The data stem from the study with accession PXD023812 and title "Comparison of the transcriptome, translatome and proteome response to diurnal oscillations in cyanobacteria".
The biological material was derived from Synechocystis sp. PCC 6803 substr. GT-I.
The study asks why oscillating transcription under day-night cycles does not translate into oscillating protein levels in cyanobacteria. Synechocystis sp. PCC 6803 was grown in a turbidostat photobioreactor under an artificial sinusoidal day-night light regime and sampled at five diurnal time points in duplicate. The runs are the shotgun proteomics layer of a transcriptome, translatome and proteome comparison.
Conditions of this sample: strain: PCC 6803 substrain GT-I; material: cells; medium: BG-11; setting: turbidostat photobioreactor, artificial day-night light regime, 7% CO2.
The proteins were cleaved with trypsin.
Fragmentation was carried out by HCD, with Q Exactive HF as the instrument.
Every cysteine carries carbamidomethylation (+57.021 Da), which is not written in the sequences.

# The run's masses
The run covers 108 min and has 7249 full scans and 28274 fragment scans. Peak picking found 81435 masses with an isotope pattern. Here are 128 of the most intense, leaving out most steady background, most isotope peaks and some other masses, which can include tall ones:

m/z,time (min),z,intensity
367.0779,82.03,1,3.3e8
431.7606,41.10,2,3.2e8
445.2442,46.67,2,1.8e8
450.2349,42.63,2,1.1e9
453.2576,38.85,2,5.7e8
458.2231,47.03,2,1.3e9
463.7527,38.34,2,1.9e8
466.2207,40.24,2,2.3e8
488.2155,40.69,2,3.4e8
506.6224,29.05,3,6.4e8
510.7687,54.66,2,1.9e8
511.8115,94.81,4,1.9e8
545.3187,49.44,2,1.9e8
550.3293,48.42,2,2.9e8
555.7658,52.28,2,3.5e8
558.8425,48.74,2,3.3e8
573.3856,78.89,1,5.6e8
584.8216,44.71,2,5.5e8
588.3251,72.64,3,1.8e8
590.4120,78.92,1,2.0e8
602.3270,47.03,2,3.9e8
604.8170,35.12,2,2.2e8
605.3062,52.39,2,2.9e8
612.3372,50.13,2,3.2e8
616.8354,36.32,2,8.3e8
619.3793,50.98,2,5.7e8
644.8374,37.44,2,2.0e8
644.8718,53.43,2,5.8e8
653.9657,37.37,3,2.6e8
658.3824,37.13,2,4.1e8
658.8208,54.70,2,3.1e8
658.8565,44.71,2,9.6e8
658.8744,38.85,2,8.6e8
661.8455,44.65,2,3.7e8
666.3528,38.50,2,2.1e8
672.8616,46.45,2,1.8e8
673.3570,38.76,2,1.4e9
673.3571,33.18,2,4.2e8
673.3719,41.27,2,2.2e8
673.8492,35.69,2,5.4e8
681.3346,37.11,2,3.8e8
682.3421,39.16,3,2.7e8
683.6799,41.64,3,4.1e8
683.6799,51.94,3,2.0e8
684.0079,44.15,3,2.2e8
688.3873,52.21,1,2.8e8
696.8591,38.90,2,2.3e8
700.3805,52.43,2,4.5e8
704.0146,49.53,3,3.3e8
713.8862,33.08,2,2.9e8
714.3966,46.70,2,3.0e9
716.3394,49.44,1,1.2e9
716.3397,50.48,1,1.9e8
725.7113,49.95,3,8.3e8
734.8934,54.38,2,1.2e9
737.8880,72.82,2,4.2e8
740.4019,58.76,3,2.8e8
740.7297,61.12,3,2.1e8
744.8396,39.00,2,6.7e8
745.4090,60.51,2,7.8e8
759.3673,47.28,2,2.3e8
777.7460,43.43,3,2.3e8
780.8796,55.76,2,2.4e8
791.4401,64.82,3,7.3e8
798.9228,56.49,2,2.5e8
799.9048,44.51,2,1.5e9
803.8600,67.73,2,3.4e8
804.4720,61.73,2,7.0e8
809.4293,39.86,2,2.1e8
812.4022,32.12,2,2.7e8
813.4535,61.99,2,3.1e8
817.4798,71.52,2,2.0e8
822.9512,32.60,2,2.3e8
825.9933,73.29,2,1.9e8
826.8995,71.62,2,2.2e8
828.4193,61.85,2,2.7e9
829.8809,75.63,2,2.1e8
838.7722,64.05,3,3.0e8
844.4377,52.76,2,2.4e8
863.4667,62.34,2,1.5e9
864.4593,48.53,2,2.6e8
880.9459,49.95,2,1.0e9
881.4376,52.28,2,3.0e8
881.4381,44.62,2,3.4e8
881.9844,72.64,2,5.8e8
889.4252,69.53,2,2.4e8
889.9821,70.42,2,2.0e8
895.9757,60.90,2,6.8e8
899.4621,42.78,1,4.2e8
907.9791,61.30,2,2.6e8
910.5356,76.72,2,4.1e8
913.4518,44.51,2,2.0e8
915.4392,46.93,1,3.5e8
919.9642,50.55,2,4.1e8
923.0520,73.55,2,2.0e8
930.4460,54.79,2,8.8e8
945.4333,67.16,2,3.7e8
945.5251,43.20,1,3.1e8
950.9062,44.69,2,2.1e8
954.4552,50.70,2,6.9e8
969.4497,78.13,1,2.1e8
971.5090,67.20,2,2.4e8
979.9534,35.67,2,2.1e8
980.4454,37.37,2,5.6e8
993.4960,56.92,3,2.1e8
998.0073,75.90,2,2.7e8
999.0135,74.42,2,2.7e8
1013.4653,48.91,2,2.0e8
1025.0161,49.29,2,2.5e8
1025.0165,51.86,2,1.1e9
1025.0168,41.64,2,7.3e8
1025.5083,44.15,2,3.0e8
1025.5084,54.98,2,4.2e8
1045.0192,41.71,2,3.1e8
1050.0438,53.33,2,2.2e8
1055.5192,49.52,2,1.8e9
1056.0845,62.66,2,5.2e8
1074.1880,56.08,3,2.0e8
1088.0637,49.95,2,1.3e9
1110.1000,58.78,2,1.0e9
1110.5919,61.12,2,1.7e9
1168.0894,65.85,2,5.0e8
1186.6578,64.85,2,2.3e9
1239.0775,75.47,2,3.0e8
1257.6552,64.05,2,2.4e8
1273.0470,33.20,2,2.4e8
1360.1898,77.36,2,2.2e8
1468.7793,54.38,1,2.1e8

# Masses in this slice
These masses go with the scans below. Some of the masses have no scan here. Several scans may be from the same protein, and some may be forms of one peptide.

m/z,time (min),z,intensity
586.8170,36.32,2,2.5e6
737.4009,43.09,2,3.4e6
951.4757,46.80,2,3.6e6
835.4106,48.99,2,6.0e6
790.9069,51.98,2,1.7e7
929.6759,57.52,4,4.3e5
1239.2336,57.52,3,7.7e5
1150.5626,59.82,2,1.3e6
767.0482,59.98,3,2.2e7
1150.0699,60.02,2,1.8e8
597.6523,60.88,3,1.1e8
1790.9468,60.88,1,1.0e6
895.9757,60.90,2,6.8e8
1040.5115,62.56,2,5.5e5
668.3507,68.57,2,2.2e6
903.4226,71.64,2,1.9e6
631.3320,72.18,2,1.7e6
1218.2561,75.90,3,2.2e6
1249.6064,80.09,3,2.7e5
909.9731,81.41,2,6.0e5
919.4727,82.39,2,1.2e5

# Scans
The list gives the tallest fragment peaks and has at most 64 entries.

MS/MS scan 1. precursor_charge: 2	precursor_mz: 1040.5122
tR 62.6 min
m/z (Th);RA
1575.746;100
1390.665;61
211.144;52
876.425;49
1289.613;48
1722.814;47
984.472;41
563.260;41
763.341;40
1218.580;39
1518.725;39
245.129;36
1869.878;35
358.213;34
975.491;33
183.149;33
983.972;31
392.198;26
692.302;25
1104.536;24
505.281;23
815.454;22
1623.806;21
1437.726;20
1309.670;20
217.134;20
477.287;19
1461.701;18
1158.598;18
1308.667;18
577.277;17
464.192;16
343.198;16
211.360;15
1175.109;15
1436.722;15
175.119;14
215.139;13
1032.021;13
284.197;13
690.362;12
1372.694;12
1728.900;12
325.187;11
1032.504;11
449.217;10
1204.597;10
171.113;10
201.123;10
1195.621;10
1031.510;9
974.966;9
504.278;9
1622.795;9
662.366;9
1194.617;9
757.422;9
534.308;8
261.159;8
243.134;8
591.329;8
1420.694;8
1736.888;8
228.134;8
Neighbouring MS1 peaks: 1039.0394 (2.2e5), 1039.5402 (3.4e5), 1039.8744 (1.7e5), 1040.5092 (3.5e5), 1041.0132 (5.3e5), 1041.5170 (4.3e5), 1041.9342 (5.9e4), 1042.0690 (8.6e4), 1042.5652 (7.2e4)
Shortlist:
* LPFFGGATANEVLAEVREC (0.99)
Peak labels: y15 (1575.746), y12 (1390.665), b2 (211.144), y7 (876.425), y11 (1289.613), y16 (1722.814), y18^2+i (984.472), y4 (563.260), y6 (763.341), y10 (1218.580), y14 (1518.725), PF internal (245.129), y17 (1869.878), b3 (358.213), y8 (975.491), a2 (183.149), y18^2 (983.972), PFF internal (392.198), y5 (692.302), y9 (1104.536), b4 (505.281), PF-CO internal (217.134), a4 (477.287), y13 (1461.701), PFFGGA internal (577.277), y3 (464.192), VLA internal (284.197), b7 (690.362), PFFG internal (449.217), b12 (1204.597), parent-H2O^2 (1031.510), y18-H2O^2 (974.966), a7 (662.366)

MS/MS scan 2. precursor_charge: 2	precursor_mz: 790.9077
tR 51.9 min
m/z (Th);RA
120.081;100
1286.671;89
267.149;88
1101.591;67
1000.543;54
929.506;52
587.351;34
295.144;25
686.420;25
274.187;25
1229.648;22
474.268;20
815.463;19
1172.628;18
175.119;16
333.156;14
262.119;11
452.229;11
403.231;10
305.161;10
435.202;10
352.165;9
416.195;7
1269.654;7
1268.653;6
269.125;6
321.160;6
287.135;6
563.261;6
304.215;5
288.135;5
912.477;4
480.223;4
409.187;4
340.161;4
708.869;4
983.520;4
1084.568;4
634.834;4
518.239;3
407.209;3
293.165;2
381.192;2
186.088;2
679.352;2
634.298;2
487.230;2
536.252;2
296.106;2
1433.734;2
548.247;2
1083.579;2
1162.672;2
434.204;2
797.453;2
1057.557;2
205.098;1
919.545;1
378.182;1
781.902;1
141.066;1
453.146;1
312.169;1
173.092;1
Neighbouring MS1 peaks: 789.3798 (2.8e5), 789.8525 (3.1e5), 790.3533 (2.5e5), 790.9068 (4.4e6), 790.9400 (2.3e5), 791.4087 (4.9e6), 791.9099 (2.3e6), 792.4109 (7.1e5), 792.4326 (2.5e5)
Shortlist:
* FFGGATANEVLAEVR (0.99)
Peak labels: imm(F) (120.081), y13 (1286.671), a2 (267.149), y10 (1101.591), y9 (1000.543), y8 (929.506), y5 (587.351), b2 (295.144), y6 (686.420), y2 (274.187), y12 (1229.648), y4 (474.268), y7 (815.463), y11 (1172.628), y1 (175.119), FGGA internal (333.156), FGG internal (262.119), a5 (452.229), y3 (403.231), b3 (352.165), y13-NH3 (1269.654), y13-H2O (1268.653), TAN-H2O internal (269.125), TAN internal (287.135), b6-H2O (563.261), y8-NH3 (912.477), b5 (480.223), b4 (409.187), y9-NH3 (983.520), y10-NH3 (1084.568), y13-H2O^2 (634.834), a4 (381.192), AN internal (186.088), b7-H2O (634.298), y14 (1433.734), y10-H2O (1083.579), y7-H2O (797.453), FG internal (205.098), parent-H2O^2 (781.902), AT internal (173.092)

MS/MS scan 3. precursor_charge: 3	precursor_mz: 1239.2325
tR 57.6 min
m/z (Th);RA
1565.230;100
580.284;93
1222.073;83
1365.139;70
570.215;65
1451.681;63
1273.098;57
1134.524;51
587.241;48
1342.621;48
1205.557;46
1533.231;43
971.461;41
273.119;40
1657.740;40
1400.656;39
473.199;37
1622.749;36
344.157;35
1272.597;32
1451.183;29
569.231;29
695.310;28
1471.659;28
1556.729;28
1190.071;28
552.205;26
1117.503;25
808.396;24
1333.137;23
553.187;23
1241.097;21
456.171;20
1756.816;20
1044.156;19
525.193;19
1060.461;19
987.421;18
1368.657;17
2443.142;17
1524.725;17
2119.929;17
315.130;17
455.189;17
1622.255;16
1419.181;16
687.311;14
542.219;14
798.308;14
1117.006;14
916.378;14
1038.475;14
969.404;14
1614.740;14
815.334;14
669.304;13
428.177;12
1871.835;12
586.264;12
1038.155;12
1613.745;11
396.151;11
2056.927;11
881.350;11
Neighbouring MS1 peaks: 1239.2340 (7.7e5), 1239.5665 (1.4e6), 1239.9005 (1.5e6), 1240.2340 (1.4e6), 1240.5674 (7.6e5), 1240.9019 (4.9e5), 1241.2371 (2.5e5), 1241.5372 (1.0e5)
Shortlist:
* TGNAENPMTAGQTPLLTM[+15.9949]DVWEHAYYLDYQNR (0.99)
Peak labels: y26^2 (1565.230), y4 (580.284), y19^2 (1222.073), y22^2 (1365.139), b6-NH3 (570.215), y24^2+i (1451.681), y20^2+i (1273.098), y8 (1134.524), b6 (587.241), y10 (1342.621), y9 (1205.557), y26-CH4SO^2 (1533.231), y7 (971.461), b3 (273.119), y12 (1657.740), y23^2 (1400.656), b5 (473.199), y27^2+i (1622.749), b4 (344.157), y20^2 (1272.597), y24^2 (1451.183), b6-H2O (569.231), y5 (695.310), y11 (1471.659), y19-CH4SO^2 (1190.071), y8-NH3 (1117.503), y6 (808.396), y22-CH4SO^2 (1333.137), b5-NH3 (456.171), y13 (1756.816), y16^2 (1060.461), b10 (987.421), y23-CH4SO^2 (1368.657), y19 (2443.142), y16 (2119.929), NAE internal (315.130), b5-H2O (455.189), y27^2 (1622.255), y24-CH4SO^2 (1419.181), b8-NH3 (798.308), y17^2 (1117.006), b9 (916.378), b10-H2O (969.404), b8 (815.334), y14 (1871.835), PMTAGQ internal (586.264), y27-NH3^2 (1613.745)

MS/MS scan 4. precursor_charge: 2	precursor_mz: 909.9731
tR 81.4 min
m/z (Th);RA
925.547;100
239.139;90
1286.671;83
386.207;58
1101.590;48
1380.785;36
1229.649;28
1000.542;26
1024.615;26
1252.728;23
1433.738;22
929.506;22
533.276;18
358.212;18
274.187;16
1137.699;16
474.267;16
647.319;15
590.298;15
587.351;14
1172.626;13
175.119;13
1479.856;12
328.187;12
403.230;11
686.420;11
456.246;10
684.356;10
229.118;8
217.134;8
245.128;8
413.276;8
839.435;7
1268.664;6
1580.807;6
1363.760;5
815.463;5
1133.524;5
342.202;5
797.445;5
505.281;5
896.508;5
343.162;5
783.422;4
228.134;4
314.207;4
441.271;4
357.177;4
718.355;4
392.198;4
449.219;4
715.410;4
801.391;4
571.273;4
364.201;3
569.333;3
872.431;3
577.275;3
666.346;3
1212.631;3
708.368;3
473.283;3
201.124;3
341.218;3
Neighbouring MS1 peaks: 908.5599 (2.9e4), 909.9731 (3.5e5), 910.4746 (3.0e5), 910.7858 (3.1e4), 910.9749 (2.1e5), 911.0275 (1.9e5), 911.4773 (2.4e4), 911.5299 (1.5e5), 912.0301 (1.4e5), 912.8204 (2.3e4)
Relative to scan 2, this peptide measures about 238.13 Da heavier. Shared peaks include scan 2's y7, y8, y9, y10, y11, y12, y13 and y14. Moved by the same mass: that scan's b2 to 533.276 (b4 here), b3 to 590.298 (b5 here), b4 to 647.319 (b6 here), b5 to 718.355 (b7 here).
Shortlist:
* [+27.9949]-LPFFGGATANEVLAEVR (0.90)
Peak labels: b2 (239.139), y13 (1286.671), b3 (386.207), y10 (1101.590), y12 (1229.649), y9 (1000.542), y14 (1433.738), y8 (929.506), b4 (533.276), a3 (358.212), y2 (274.187), y4 (474.267), b6 (647.319), b5 (590.298), y5 (587.351), y11 (1172.626), y1 (175.119), y3 (403.230), y6 (686.420), NEVL internal (456.246), EV internal (229.118), PF-CO internal (217.134), PF internal (245.128), y16^2 (839.435), y13-H2O (1268.664), y15 (1580.807), y7 (815.463), b11 (1133.524), EVL internal (342.202), y7-H2O (797.445), a4 (505.281), NEV internal (343.162), b7 (718.355), PFF internal (392.198), PFFG internal (449.219), b8-H2O (801.391), b9-H2O (872.431), PFFGGA internal (577.275), y12-NH3 (1212.631), y14-H2O^2 (708.368), EV-CO internal (201.124)

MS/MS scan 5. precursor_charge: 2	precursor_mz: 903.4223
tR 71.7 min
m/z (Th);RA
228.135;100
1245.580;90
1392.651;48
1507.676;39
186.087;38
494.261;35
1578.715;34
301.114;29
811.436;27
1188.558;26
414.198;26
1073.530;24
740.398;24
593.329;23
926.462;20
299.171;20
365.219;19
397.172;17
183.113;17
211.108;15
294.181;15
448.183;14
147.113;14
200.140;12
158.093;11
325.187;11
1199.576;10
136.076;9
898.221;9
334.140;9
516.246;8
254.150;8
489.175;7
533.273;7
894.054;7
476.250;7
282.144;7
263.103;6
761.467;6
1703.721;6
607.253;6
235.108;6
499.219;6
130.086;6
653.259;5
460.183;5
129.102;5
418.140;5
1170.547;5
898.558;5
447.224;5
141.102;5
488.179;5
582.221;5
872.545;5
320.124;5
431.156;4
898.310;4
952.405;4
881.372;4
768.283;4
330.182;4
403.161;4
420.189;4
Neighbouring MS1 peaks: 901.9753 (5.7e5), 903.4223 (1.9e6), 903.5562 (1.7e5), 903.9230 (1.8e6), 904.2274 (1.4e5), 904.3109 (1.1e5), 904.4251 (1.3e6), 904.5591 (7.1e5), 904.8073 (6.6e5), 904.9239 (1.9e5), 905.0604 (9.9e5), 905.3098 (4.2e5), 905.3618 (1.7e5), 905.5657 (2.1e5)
Shortlist:
* INADFGS[+27.9949]FDAFVEAFK (0.90)
Peak labels: b2 (228.135), y11 (1245.580), y12 (1392.651), y13 (1507.676), NA internal (186.087), y4 (494.261), y14 (1578.715), NAD internal (301.114), y7 (811.436), y10 (1188.558), b4 (414.198), y9 (1073.530), y6 (740.398), y5 (593.329), y8 (926.462), b3 (299.171), y3 (365.219), b4-NH3 (397.172), b2-NH3 (211.108), y2 (294.181), NADF internal (448.183), y1 (147.113), a2 (200.140), NA-CO internal (158.093), ADF internal (334.140), y4-H2O (476.250), b3-NH3 (282.144), DF internal (263.103), DF-CO internal (235.108), y1-NH3 (130.086), y1-H2O (129.102), y10-H2O (1170.547), AFVE internal (447.224), DFG internal (320.124)

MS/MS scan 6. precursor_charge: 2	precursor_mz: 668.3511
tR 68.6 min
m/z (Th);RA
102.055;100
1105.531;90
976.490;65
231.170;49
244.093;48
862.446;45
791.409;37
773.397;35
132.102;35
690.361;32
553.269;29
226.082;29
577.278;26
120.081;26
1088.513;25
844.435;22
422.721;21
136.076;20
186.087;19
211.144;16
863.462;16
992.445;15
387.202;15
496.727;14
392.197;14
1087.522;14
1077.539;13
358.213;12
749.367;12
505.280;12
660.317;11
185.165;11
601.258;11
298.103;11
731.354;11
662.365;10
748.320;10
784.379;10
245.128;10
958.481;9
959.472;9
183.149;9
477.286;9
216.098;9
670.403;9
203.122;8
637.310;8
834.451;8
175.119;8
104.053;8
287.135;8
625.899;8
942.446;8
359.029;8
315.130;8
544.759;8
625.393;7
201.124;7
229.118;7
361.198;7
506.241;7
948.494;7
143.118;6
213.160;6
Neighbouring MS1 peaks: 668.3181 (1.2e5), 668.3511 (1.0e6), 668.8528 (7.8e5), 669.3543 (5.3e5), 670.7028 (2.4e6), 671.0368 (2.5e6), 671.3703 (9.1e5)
Compared with scan 1, the neutral mass is about 744.32 Da lighter. The peaks in common include scan 1's b2, b3, b4 and b7. Shifted by that mass: that scan's y7 to 132.102 (y1 here), y8 to 231.170 (y2 here).
Shortlist:
* LPFFGGATANEVL (0.98)
Peak labels: imm(E) (102.055), b11 (1105.531), b10 (976.490), y2 (231.170), NE internal (244.093), b9 (862.446), b8 (791.409), b8-H2O (773.397), y1 (132.102), b7 (690.361), NE-H2O internal (226.082), PFFGGA internal (577.278), imm(F) (120.081), b11-NH3 (1088.513), b9-H2O (844.435), AN internal (186.087), b2 (211.144), PFF internal (392.197), b11-H2O (1087.522), a11 (1077.539), b3 (358.213), b4 (505.280), a7 (662.365), PF internal (245.128), b10-H2O (958.481), a2 (183.149), a4 (477.286), NE-CO internal (216.098), a9 (834.451), TAN internal (287.135), ANE internal (315.130), EV-CO internal (201.124), EV internal (229.118), PFFGG internal (506.241), a10 (948.494), y2-H2O (213.160)

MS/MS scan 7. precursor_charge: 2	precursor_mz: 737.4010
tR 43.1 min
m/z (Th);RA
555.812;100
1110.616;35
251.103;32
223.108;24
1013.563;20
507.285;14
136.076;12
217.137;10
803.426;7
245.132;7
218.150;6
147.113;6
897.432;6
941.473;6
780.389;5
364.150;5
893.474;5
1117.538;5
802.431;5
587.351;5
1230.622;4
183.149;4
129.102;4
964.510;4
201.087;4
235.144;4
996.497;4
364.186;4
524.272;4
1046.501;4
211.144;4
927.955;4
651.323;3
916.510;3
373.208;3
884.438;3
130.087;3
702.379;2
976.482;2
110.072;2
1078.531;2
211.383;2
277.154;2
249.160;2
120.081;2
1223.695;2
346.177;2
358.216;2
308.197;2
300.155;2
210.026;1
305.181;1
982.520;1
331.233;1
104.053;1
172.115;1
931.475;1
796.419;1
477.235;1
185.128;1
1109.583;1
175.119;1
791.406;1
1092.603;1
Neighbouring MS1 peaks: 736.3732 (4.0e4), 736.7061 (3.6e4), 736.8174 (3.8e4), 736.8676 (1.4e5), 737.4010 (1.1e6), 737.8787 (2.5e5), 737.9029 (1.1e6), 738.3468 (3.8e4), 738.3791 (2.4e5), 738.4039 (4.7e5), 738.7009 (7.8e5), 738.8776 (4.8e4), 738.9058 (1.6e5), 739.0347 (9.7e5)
Shortlist:
* SYLPPLTDQQIAK (0.99)
Peak labels: y10^2 (555.812), y10 (1110.616), b2 (251.103), a2 (223.108), y9 (1013.563), y9^2 (507.285), imm(Y) (136.076), y7 (803.426), y2 (218.150), y1 (147.113), y5 (587.351), LP-CO internal (183.149), y1-H2O (129.102), b3 (364.186), PPLTD internal (524.272), LP internal (211.144), y8 (916.510), y1-NH3 (130.087), y6 (702.379), YL internal (277.154), YL-CO internal (249.160), y11 (1223.695), b3-H2O (346.177), LPP internal (308.197), y3 (331.233), IA internal (185.128), y10-H2O (1092.603)

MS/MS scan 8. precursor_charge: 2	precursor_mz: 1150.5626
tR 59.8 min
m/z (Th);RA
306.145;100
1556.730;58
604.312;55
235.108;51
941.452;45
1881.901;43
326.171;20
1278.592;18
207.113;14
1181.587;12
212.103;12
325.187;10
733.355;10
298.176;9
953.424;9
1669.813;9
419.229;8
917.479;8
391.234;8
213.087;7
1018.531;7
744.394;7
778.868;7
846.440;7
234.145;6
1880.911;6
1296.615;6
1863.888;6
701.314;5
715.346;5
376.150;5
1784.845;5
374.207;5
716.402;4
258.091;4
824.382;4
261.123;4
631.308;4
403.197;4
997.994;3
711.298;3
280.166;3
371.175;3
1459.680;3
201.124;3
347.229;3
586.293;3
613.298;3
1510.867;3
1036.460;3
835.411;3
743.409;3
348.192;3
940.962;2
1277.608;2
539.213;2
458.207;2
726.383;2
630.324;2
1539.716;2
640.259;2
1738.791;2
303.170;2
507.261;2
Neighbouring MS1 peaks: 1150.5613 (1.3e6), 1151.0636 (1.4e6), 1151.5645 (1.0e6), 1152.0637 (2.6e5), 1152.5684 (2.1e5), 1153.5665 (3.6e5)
Shortlist:
* AYALPN[+0.9840]LPYDYTALEPCISK (0.99)
Peak labels: b3 (306.145), y13 (1556.730), y5 (604.312), b2 (235.108), y16^2 (941.452), y16 (1881.901), LPN[+0.9840] internal (326.171), a2 (207.113), y10 (1181.587), y6 (733.355), y14 (1669.813), b4 (419.229), y8 (917.479), a4 (391.234), PN[+0.9840] internal (213.087), y9 (1018.531), b7 (744.394), y13^2 (778.868), y7 (846.440), y2 (234.145), y11 (1296.615), y16-H2O (1863.888), PN[+0.9840]LPYD internal (701.314), y6-H2O (715.346), PYD internal (376.150), y15 (1784.845), LPY internal (374.207), a7 (716.402), PC internal (258.091), PY internal (261.123), b6 (631.308), y17^2 (997.994), PYDYTA internal (711.298), PCI internal (371.175), y12 (1459.680), IS internal (201.124), y3 (347.229), b6-H2O (613.298), y14^2 (835.411), YAL internal (348.192), PYDY internal (539.213), PCIS internal (458.207), b7-H2O (726.383), y13-NH3 (1539.716), PYDYT internal (640.259), y4 (507.261)

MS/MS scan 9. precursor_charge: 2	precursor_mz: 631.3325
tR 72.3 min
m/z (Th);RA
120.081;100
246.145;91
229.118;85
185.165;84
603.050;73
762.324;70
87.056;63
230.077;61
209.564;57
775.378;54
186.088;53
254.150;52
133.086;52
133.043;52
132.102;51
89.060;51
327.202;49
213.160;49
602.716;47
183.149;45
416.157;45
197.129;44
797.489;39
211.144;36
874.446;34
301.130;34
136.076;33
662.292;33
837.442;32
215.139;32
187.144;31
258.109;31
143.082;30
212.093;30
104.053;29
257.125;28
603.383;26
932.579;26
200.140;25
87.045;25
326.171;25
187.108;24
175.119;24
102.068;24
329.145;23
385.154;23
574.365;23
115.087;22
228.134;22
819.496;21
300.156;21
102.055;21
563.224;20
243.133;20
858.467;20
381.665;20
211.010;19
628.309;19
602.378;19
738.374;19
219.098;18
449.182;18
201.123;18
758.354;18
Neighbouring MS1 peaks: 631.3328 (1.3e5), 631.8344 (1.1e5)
Shortlist:
* LVNWDFVAANL (0.99)
Peak labels: imm(F) (120.081), y2 (246.145), y2-NH3 (229.118), a2 (185.165), imm(N) (87.056), b6 (775.378), y1 (132.102), b3 (327.202), b2 (213.160), NWD internal (416.157), b7 (874.446), AAN internal (257.125), y2-H2O (228.134), y3-NH3 (300.156), NWDF internal (563.224), b5 (628.309), WDF internal (449.182), b6-NH3 (758.354)

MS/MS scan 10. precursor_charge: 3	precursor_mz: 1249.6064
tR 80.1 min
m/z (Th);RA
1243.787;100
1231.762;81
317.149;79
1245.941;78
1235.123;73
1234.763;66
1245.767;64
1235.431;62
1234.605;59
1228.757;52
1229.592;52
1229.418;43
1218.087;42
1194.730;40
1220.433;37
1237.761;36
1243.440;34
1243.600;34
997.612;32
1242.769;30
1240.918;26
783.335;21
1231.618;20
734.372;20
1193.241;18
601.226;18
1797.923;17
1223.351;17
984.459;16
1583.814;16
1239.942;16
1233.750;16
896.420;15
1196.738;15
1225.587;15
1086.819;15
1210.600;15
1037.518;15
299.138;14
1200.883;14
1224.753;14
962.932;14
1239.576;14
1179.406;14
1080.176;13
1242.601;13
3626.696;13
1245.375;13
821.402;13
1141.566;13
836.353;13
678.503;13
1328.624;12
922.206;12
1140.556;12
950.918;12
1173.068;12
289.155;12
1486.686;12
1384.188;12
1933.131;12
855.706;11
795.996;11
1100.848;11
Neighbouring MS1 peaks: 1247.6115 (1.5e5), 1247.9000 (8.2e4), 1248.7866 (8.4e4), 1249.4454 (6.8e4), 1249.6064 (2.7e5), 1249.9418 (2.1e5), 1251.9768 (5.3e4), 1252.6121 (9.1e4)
Shortlist: none found

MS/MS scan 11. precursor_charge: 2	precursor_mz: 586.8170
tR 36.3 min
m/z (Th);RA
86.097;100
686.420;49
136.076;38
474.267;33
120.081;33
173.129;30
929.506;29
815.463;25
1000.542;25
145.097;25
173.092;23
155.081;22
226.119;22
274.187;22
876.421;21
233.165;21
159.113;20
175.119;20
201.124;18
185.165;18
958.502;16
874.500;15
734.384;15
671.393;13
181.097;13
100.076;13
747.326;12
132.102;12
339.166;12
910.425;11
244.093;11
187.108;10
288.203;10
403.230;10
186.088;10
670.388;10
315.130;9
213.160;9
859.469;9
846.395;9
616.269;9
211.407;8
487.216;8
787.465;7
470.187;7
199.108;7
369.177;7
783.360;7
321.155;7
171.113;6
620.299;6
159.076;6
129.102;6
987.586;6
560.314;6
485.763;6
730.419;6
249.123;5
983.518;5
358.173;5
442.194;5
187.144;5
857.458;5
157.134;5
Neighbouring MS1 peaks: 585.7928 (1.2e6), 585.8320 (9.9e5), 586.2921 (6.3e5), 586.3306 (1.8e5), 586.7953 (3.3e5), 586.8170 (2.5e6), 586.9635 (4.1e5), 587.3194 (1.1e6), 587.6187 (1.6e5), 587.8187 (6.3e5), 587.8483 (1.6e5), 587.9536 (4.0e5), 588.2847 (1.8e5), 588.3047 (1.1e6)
Compared with scan 2, the neutral mass is about 408.18 Da lighter. Recurring here: scan 2's y1, y2, y3, y4, y6, y7, y8 and y9.
Shortlist:
* ATANEVLAEVR (0.99)
Peak labels: imm(L/I) (86.097), y6 (686.420), y4 (474.267), y8 (929.506), y7 (815.463), y9 (1000.542), a2 (145.097), b2 (173.092), b2-H2O (155.081), b3-H2O (226.119), y2 (274.187), y1 (175.119), VL-CO internal (185.165), NE internal (244.093), y3 (403.230), AN internal (186.088), ANE internal (315.130), VL internal (213.160), b5 (487.216), b5-NH3 (470.187), y9-NH3 (983.518), b4 (358.173)

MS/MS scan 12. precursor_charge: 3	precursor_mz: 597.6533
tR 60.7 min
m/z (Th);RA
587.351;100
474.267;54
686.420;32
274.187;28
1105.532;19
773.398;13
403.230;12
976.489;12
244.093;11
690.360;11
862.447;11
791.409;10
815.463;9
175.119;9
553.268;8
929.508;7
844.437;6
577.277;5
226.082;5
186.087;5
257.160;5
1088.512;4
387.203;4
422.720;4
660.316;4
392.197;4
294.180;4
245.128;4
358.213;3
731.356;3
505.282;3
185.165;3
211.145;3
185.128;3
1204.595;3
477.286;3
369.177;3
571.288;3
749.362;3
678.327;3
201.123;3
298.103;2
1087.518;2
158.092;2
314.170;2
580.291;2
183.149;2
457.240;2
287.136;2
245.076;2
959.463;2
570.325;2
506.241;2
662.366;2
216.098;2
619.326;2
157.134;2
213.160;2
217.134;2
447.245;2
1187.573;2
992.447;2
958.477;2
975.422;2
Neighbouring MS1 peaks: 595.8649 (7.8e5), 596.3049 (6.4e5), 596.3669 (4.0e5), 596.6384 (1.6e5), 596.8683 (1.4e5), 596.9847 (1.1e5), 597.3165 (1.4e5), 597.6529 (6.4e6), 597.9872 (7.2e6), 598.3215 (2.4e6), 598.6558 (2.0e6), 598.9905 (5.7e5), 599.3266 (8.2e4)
Against scan 4, this peptide measures about 27.99 Da lighter. The peaks in common include scan 4's y1, y2, y3, y4, y5, y6, y7 and y8. Moved by the same mass: that scan's b2 to 211.145, b3 to 358.213, b4 to 505.282, b6 to 619.326, b7 to 690.360.
Shortlist:
* LPFFGGATANEVLAEVR (0.99)
Peak labels: y5 (587.351), y4 (474.267), y6 (686.420), y2 (274.187), b11 (1105.532), b8-H2O (773.398), y3 (403.230), b10 (976.489), NE internal (244.093), b7 (690.360), b9 (862.447), b8 (791.409), y7 (815.463), y1 (175.119), y8 (929.508), b9-H2O (844.437), PFFGGA internal (577.277), NE-H2O internal (226.082), AN internal (186.087), y2-NH3 (257.160), b11-NH3 (1088.512), PFF internal (392.197), y5^2 (294.180), PF internal (245.128), b3 (358.213), b4 (505.282), VL-CO internal (185.165), b2 (211.145), LA internal (185.128), b12 (1204.595), a4 (477.286), b11-H2O (1087.518), y1-NH3 (158.092), LAE internal (314.170), a2 (183.149), y4-NH3 (457.240), TAN internal (287.136), b10-NH3 (959.463), y5-NH3 (570.325), PFFGG internal (506.241), a7 (662.366), NE-CO internal (216.098), b6 (619.326), LA-CO internal (157.134), VL internal (213.160), PF-CO internal (217.134), b12-NH3 (1187.573), b10-H2O (958.477)

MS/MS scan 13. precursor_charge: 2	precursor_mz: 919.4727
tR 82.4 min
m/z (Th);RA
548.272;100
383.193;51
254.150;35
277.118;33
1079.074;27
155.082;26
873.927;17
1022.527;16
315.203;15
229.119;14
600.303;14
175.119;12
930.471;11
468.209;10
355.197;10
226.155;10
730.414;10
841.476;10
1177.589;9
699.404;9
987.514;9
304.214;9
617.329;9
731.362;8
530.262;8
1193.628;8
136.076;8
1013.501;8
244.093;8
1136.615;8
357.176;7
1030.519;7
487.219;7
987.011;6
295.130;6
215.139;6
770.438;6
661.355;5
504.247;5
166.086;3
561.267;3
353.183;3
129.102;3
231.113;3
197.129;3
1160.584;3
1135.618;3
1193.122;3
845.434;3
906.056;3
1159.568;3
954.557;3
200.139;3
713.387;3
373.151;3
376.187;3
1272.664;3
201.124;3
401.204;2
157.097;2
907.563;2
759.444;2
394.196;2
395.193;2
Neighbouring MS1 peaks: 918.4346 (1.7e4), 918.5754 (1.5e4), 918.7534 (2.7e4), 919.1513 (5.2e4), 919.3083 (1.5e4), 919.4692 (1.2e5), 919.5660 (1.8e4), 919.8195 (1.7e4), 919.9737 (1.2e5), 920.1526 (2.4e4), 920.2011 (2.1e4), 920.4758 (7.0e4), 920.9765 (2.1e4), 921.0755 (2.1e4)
Shortlist:
* QVEFLLDQGFIPGVEF (0.99)
Peak labels: y5 (548.272), PGVE internal (383.193), PGV internal (254.150), y2-H2O (277.118), b5-NH3 (600.303), b6 (730.414), b10 (1177.589), b5 (617.329), y5-H2O (530.262), b9-NH3 (1013.501), b3 (357.176), b9 (1030.519), b4-NH3 (487.219), y2 (295.130), y6 (661.355), b4 (504.247), y1 (166.086), b7 (845.434), b10-H2O (1159.568), a2 (200.139), b6-NH3 (713.387), y3-H2O (376.187), b11-H2O (1272.664), y3 (394.196)

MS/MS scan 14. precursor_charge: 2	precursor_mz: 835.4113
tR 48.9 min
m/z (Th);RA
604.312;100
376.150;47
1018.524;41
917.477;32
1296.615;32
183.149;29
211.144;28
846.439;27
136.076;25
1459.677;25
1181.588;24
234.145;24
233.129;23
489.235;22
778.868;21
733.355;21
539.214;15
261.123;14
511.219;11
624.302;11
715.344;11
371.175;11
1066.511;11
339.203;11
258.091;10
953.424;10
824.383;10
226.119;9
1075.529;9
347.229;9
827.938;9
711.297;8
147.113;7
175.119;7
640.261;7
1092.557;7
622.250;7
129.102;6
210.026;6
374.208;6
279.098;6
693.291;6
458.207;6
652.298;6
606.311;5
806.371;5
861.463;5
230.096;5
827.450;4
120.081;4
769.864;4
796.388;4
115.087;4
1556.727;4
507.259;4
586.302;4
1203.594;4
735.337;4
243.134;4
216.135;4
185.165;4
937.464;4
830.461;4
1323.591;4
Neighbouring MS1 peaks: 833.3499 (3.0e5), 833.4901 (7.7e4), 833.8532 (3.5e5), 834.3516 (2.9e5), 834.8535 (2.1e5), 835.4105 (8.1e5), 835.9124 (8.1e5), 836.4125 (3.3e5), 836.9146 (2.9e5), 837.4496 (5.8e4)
Relative to scan 8, the neutral mass is about 630.30 Da lighter. Shared peaks include that scan's y7, y8, y9, y10, y11, y12, y13 and y13^2.
Shortlist:
* LPYDYTALEPCISK (0.99)
Peak labels: y5 (604.312), PYD internal (376.150), y9 (1018.524), y8 (917.477), y11 (1296.615), a2 (183.149), b2 (211.144), y7 (846.439), imm(Y) (136.076), y12 (1459.677), y10 (1181.588), y2 (234.145), PY-CO internal (233.129), b4 (489.235), y13^2 (778.868), y6 (733.355), PYDY internal (539.214), PY internal (261.123), a5 (624.302), y6-H2O (715.344), PCI internal (371.175), b9 (1066.511), PC internal (258.091), b7 (824.383), y3 (347.229), PYDYTA internal (711.297), y1 (147.113), PYDYT internal (640.261), y1-H2O (129.102), b3 (374.208), YD internal (279.098), PCIS internal (458.207), b5 (652.298), b7-H2O (806.371), PC-CO internal (230.096), y13-H2O^2 (769.864), a7 (796.388), y13 (1556.727), y4 (507.259), y5-H2O (586.302), b6-H2O (735.337), LE internal (243.134), y2-H2O (216.135), b8 (937.464), b11 (1323.591)

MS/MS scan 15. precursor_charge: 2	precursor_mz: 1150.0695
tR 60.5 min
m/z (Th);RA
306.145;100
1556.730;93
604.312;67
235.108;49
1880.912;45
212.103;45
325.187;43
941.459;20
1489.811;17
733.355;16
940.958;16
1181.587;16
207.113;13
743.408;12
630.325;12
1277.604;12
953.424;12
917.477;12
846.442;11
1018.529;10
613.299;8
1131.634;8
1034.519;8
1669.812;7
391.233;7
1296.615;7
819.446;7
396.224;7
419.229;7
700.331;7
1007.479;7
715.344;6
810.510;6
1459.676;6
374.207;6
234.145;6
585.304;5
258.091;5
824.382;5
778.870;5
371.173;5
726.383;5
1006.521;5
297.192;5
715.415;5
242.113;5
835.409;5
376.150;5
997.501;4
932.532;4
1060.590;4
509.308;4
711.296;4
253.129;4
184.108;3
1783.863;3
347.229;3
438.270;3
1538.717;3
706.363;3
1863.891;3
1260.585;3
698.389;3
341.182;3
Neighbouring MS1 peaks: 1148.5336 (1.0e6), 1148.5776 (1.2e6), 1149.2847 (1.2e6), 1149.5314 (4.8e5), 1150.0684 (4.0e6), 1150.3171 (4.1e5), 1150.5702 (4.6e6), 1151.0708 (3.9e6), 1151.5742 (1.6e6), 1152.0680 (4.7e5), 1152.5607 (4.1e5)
Relative to scan 8, the neutral mass is about 0.99 Da lighter. Shared peaks include that scan's y9, y10, y11, y12, y13, y13^2, y14 and y14^2. Moved by the same mass, divided by the ion's charge: scan 8's b6 to 630.325, b7 to 743.408, y15 to 1783.863, y16 to 1880.912, y16^2 to 940.958.
Shortlist:
* AYALPNLPYDYTALEPCISK (0.99)
Peak labels: b3 (306.145), y13 (1556.730), y5 (604.312), b2 (235.108), y16 (1880.912), PN internal (212.103), LPN internal (325.187), y16^2+i (941.459), y6 (733.355), y16^2 (940.958), y10 (1181.587), a2 (207.113), b7 (743.408), b6 (630.325), y8 (917.477), y7 (846.442), y9 (1018.529), b6-NH3 (613.299), y14 (1669.812), a4 (391.233), y11 (1296.615), ALPN internal (396.224), b4 (419.229), PNLPYD internal (700.331), y6-H2O (715.344), y12 (1459.676), LPY internal (374.207), y2 (234.145), PNLPY internal (585.304), PC internal (258.091), y13^2 (778.870), PCI internal (371.173), b7-NH3 (726.383), a7 (715.415), y14^2 (835.409), PYD internal (376.150), y17^2 (997.501), PYDYTA internal (711.296), PN-CO internal (184.108), y15 (1783.863), y3 (347.229), LPNL internal (438.270), y13-H2O (1538.717), y16-NH3 (1863.891)

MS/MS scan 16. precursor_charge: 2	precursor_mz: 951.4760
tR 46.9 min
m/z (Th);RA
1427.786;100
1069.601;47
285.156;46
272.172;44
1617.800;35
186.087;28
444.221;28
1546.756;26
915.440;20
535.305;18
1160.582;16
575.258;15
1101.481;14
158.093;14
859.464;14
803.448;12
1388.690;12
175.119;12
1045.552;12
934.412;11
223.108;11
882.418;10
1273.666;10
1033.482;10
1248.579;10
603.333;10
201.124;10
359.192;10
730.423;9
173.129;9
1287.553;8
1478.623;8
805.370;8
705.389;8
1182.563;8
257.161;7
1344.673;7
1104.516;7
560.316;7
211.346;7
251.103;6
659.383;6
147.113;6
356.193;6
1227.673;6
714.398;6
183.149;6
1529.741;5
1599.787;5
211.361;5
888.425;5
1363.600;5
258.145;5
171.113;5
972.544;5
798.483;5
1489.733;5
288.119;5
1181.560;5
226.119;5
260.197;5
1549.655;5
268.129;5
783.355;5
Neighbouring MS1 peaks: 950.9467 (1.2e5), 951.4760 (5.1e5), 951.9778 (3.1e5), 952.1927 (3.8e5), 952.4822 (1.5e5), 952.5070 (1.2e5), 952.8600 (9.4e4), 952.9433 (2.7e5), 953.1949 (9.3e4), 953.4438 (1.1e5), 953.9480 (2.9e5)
Shortlist:
* NAVAGTDLDNQSIEDVIK (0.99)
Peak labels: b3 (285.156), y15 (1617.800), b2 (186.087), y14 (1546.756), y10 (1160.582), a2 (158.093), y7 (803.448), y12 (1388.690), y9 (1045.552), y11 (1273.666), y5 (603.333), a3 (257.161), y1 (147.113), b4 (356.193), y14-NH3 (1529.741), y15-H2O (1599.787), y13 (1489.733), y2 (260.197), b3-NH3 (268.129)

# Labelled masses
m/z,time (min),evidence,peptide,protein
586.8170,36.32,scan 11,ATANEVLAEVR,cbbS
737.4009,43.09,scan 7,SYLPPLTDQQIAK,cbbS
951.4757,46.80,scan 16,NAVAGTDLDNQSIEDVIK,sodB
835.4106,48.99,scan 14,LPYDYTALEPCISK,sodB
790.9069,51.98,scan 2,FFGGATANEVLAEVR,cbbS
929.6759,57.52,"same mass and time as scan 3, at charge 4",TGNAENPMTAGQTPLLTM[+15.9949]DVWEHAYYLDYQNR,sodB
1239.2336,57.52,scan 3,TGNAENPMTAGQTPLLTM[+15.9949]DVWEHAYYLDYQNR,sodB
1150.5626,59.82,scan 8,AYALPN[+0.9840]LPYDYTALEPCISK,sodB
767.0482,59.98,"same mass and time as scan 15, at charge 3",AYALPNLPYDYTALEPCISK,sodB
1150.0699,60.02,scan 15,AYALPNLPYDYTALEPCISK,sodB
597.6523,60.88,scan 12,LPFFGGATANEVLAEVR,cbbS
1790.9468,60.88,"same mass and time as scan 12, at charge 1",LPFFGGATANEVLAEVR,cbbS
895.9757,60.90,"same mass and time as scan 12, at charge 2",LPFFGGATANEVLAEVR,cbbS
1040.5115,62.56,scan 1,LPFFGGATANEVLAEVREC,cbbS
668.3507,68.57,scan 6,LPFFGGATANEVL,cbbS
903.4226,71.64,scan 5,INADFGS[+27.9949]FDAFVEAFK,sodB
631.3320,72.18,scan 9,LVNWDFVAANL,sodB
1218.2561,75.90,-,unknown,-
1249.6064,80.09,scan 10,unknown,-
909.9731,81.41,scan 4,[+27.9949]-LPFFGGATANEVLAEVR,cbbS
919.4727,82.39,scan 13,QVEFLLDQGFIPGVEF,cbbS

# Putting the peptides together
- Scans 1, 2, 4, 6, 7, 11, 12 and 13: 7 peptides of Ribulose bisphosphate carboxylase small subunit (cbbS, P54206). These scans cover residues 14-42 and 58-76 of its 113 residues.
- Scans 3, 5, 8, 9, 14, 15 and 16: 6 peptides of Superoxide dismutase [Fe] (sodB, P77968). These scans cover residues 2-21, 41-58, 102-117, 143-174 and 186-196 of its 199 residues.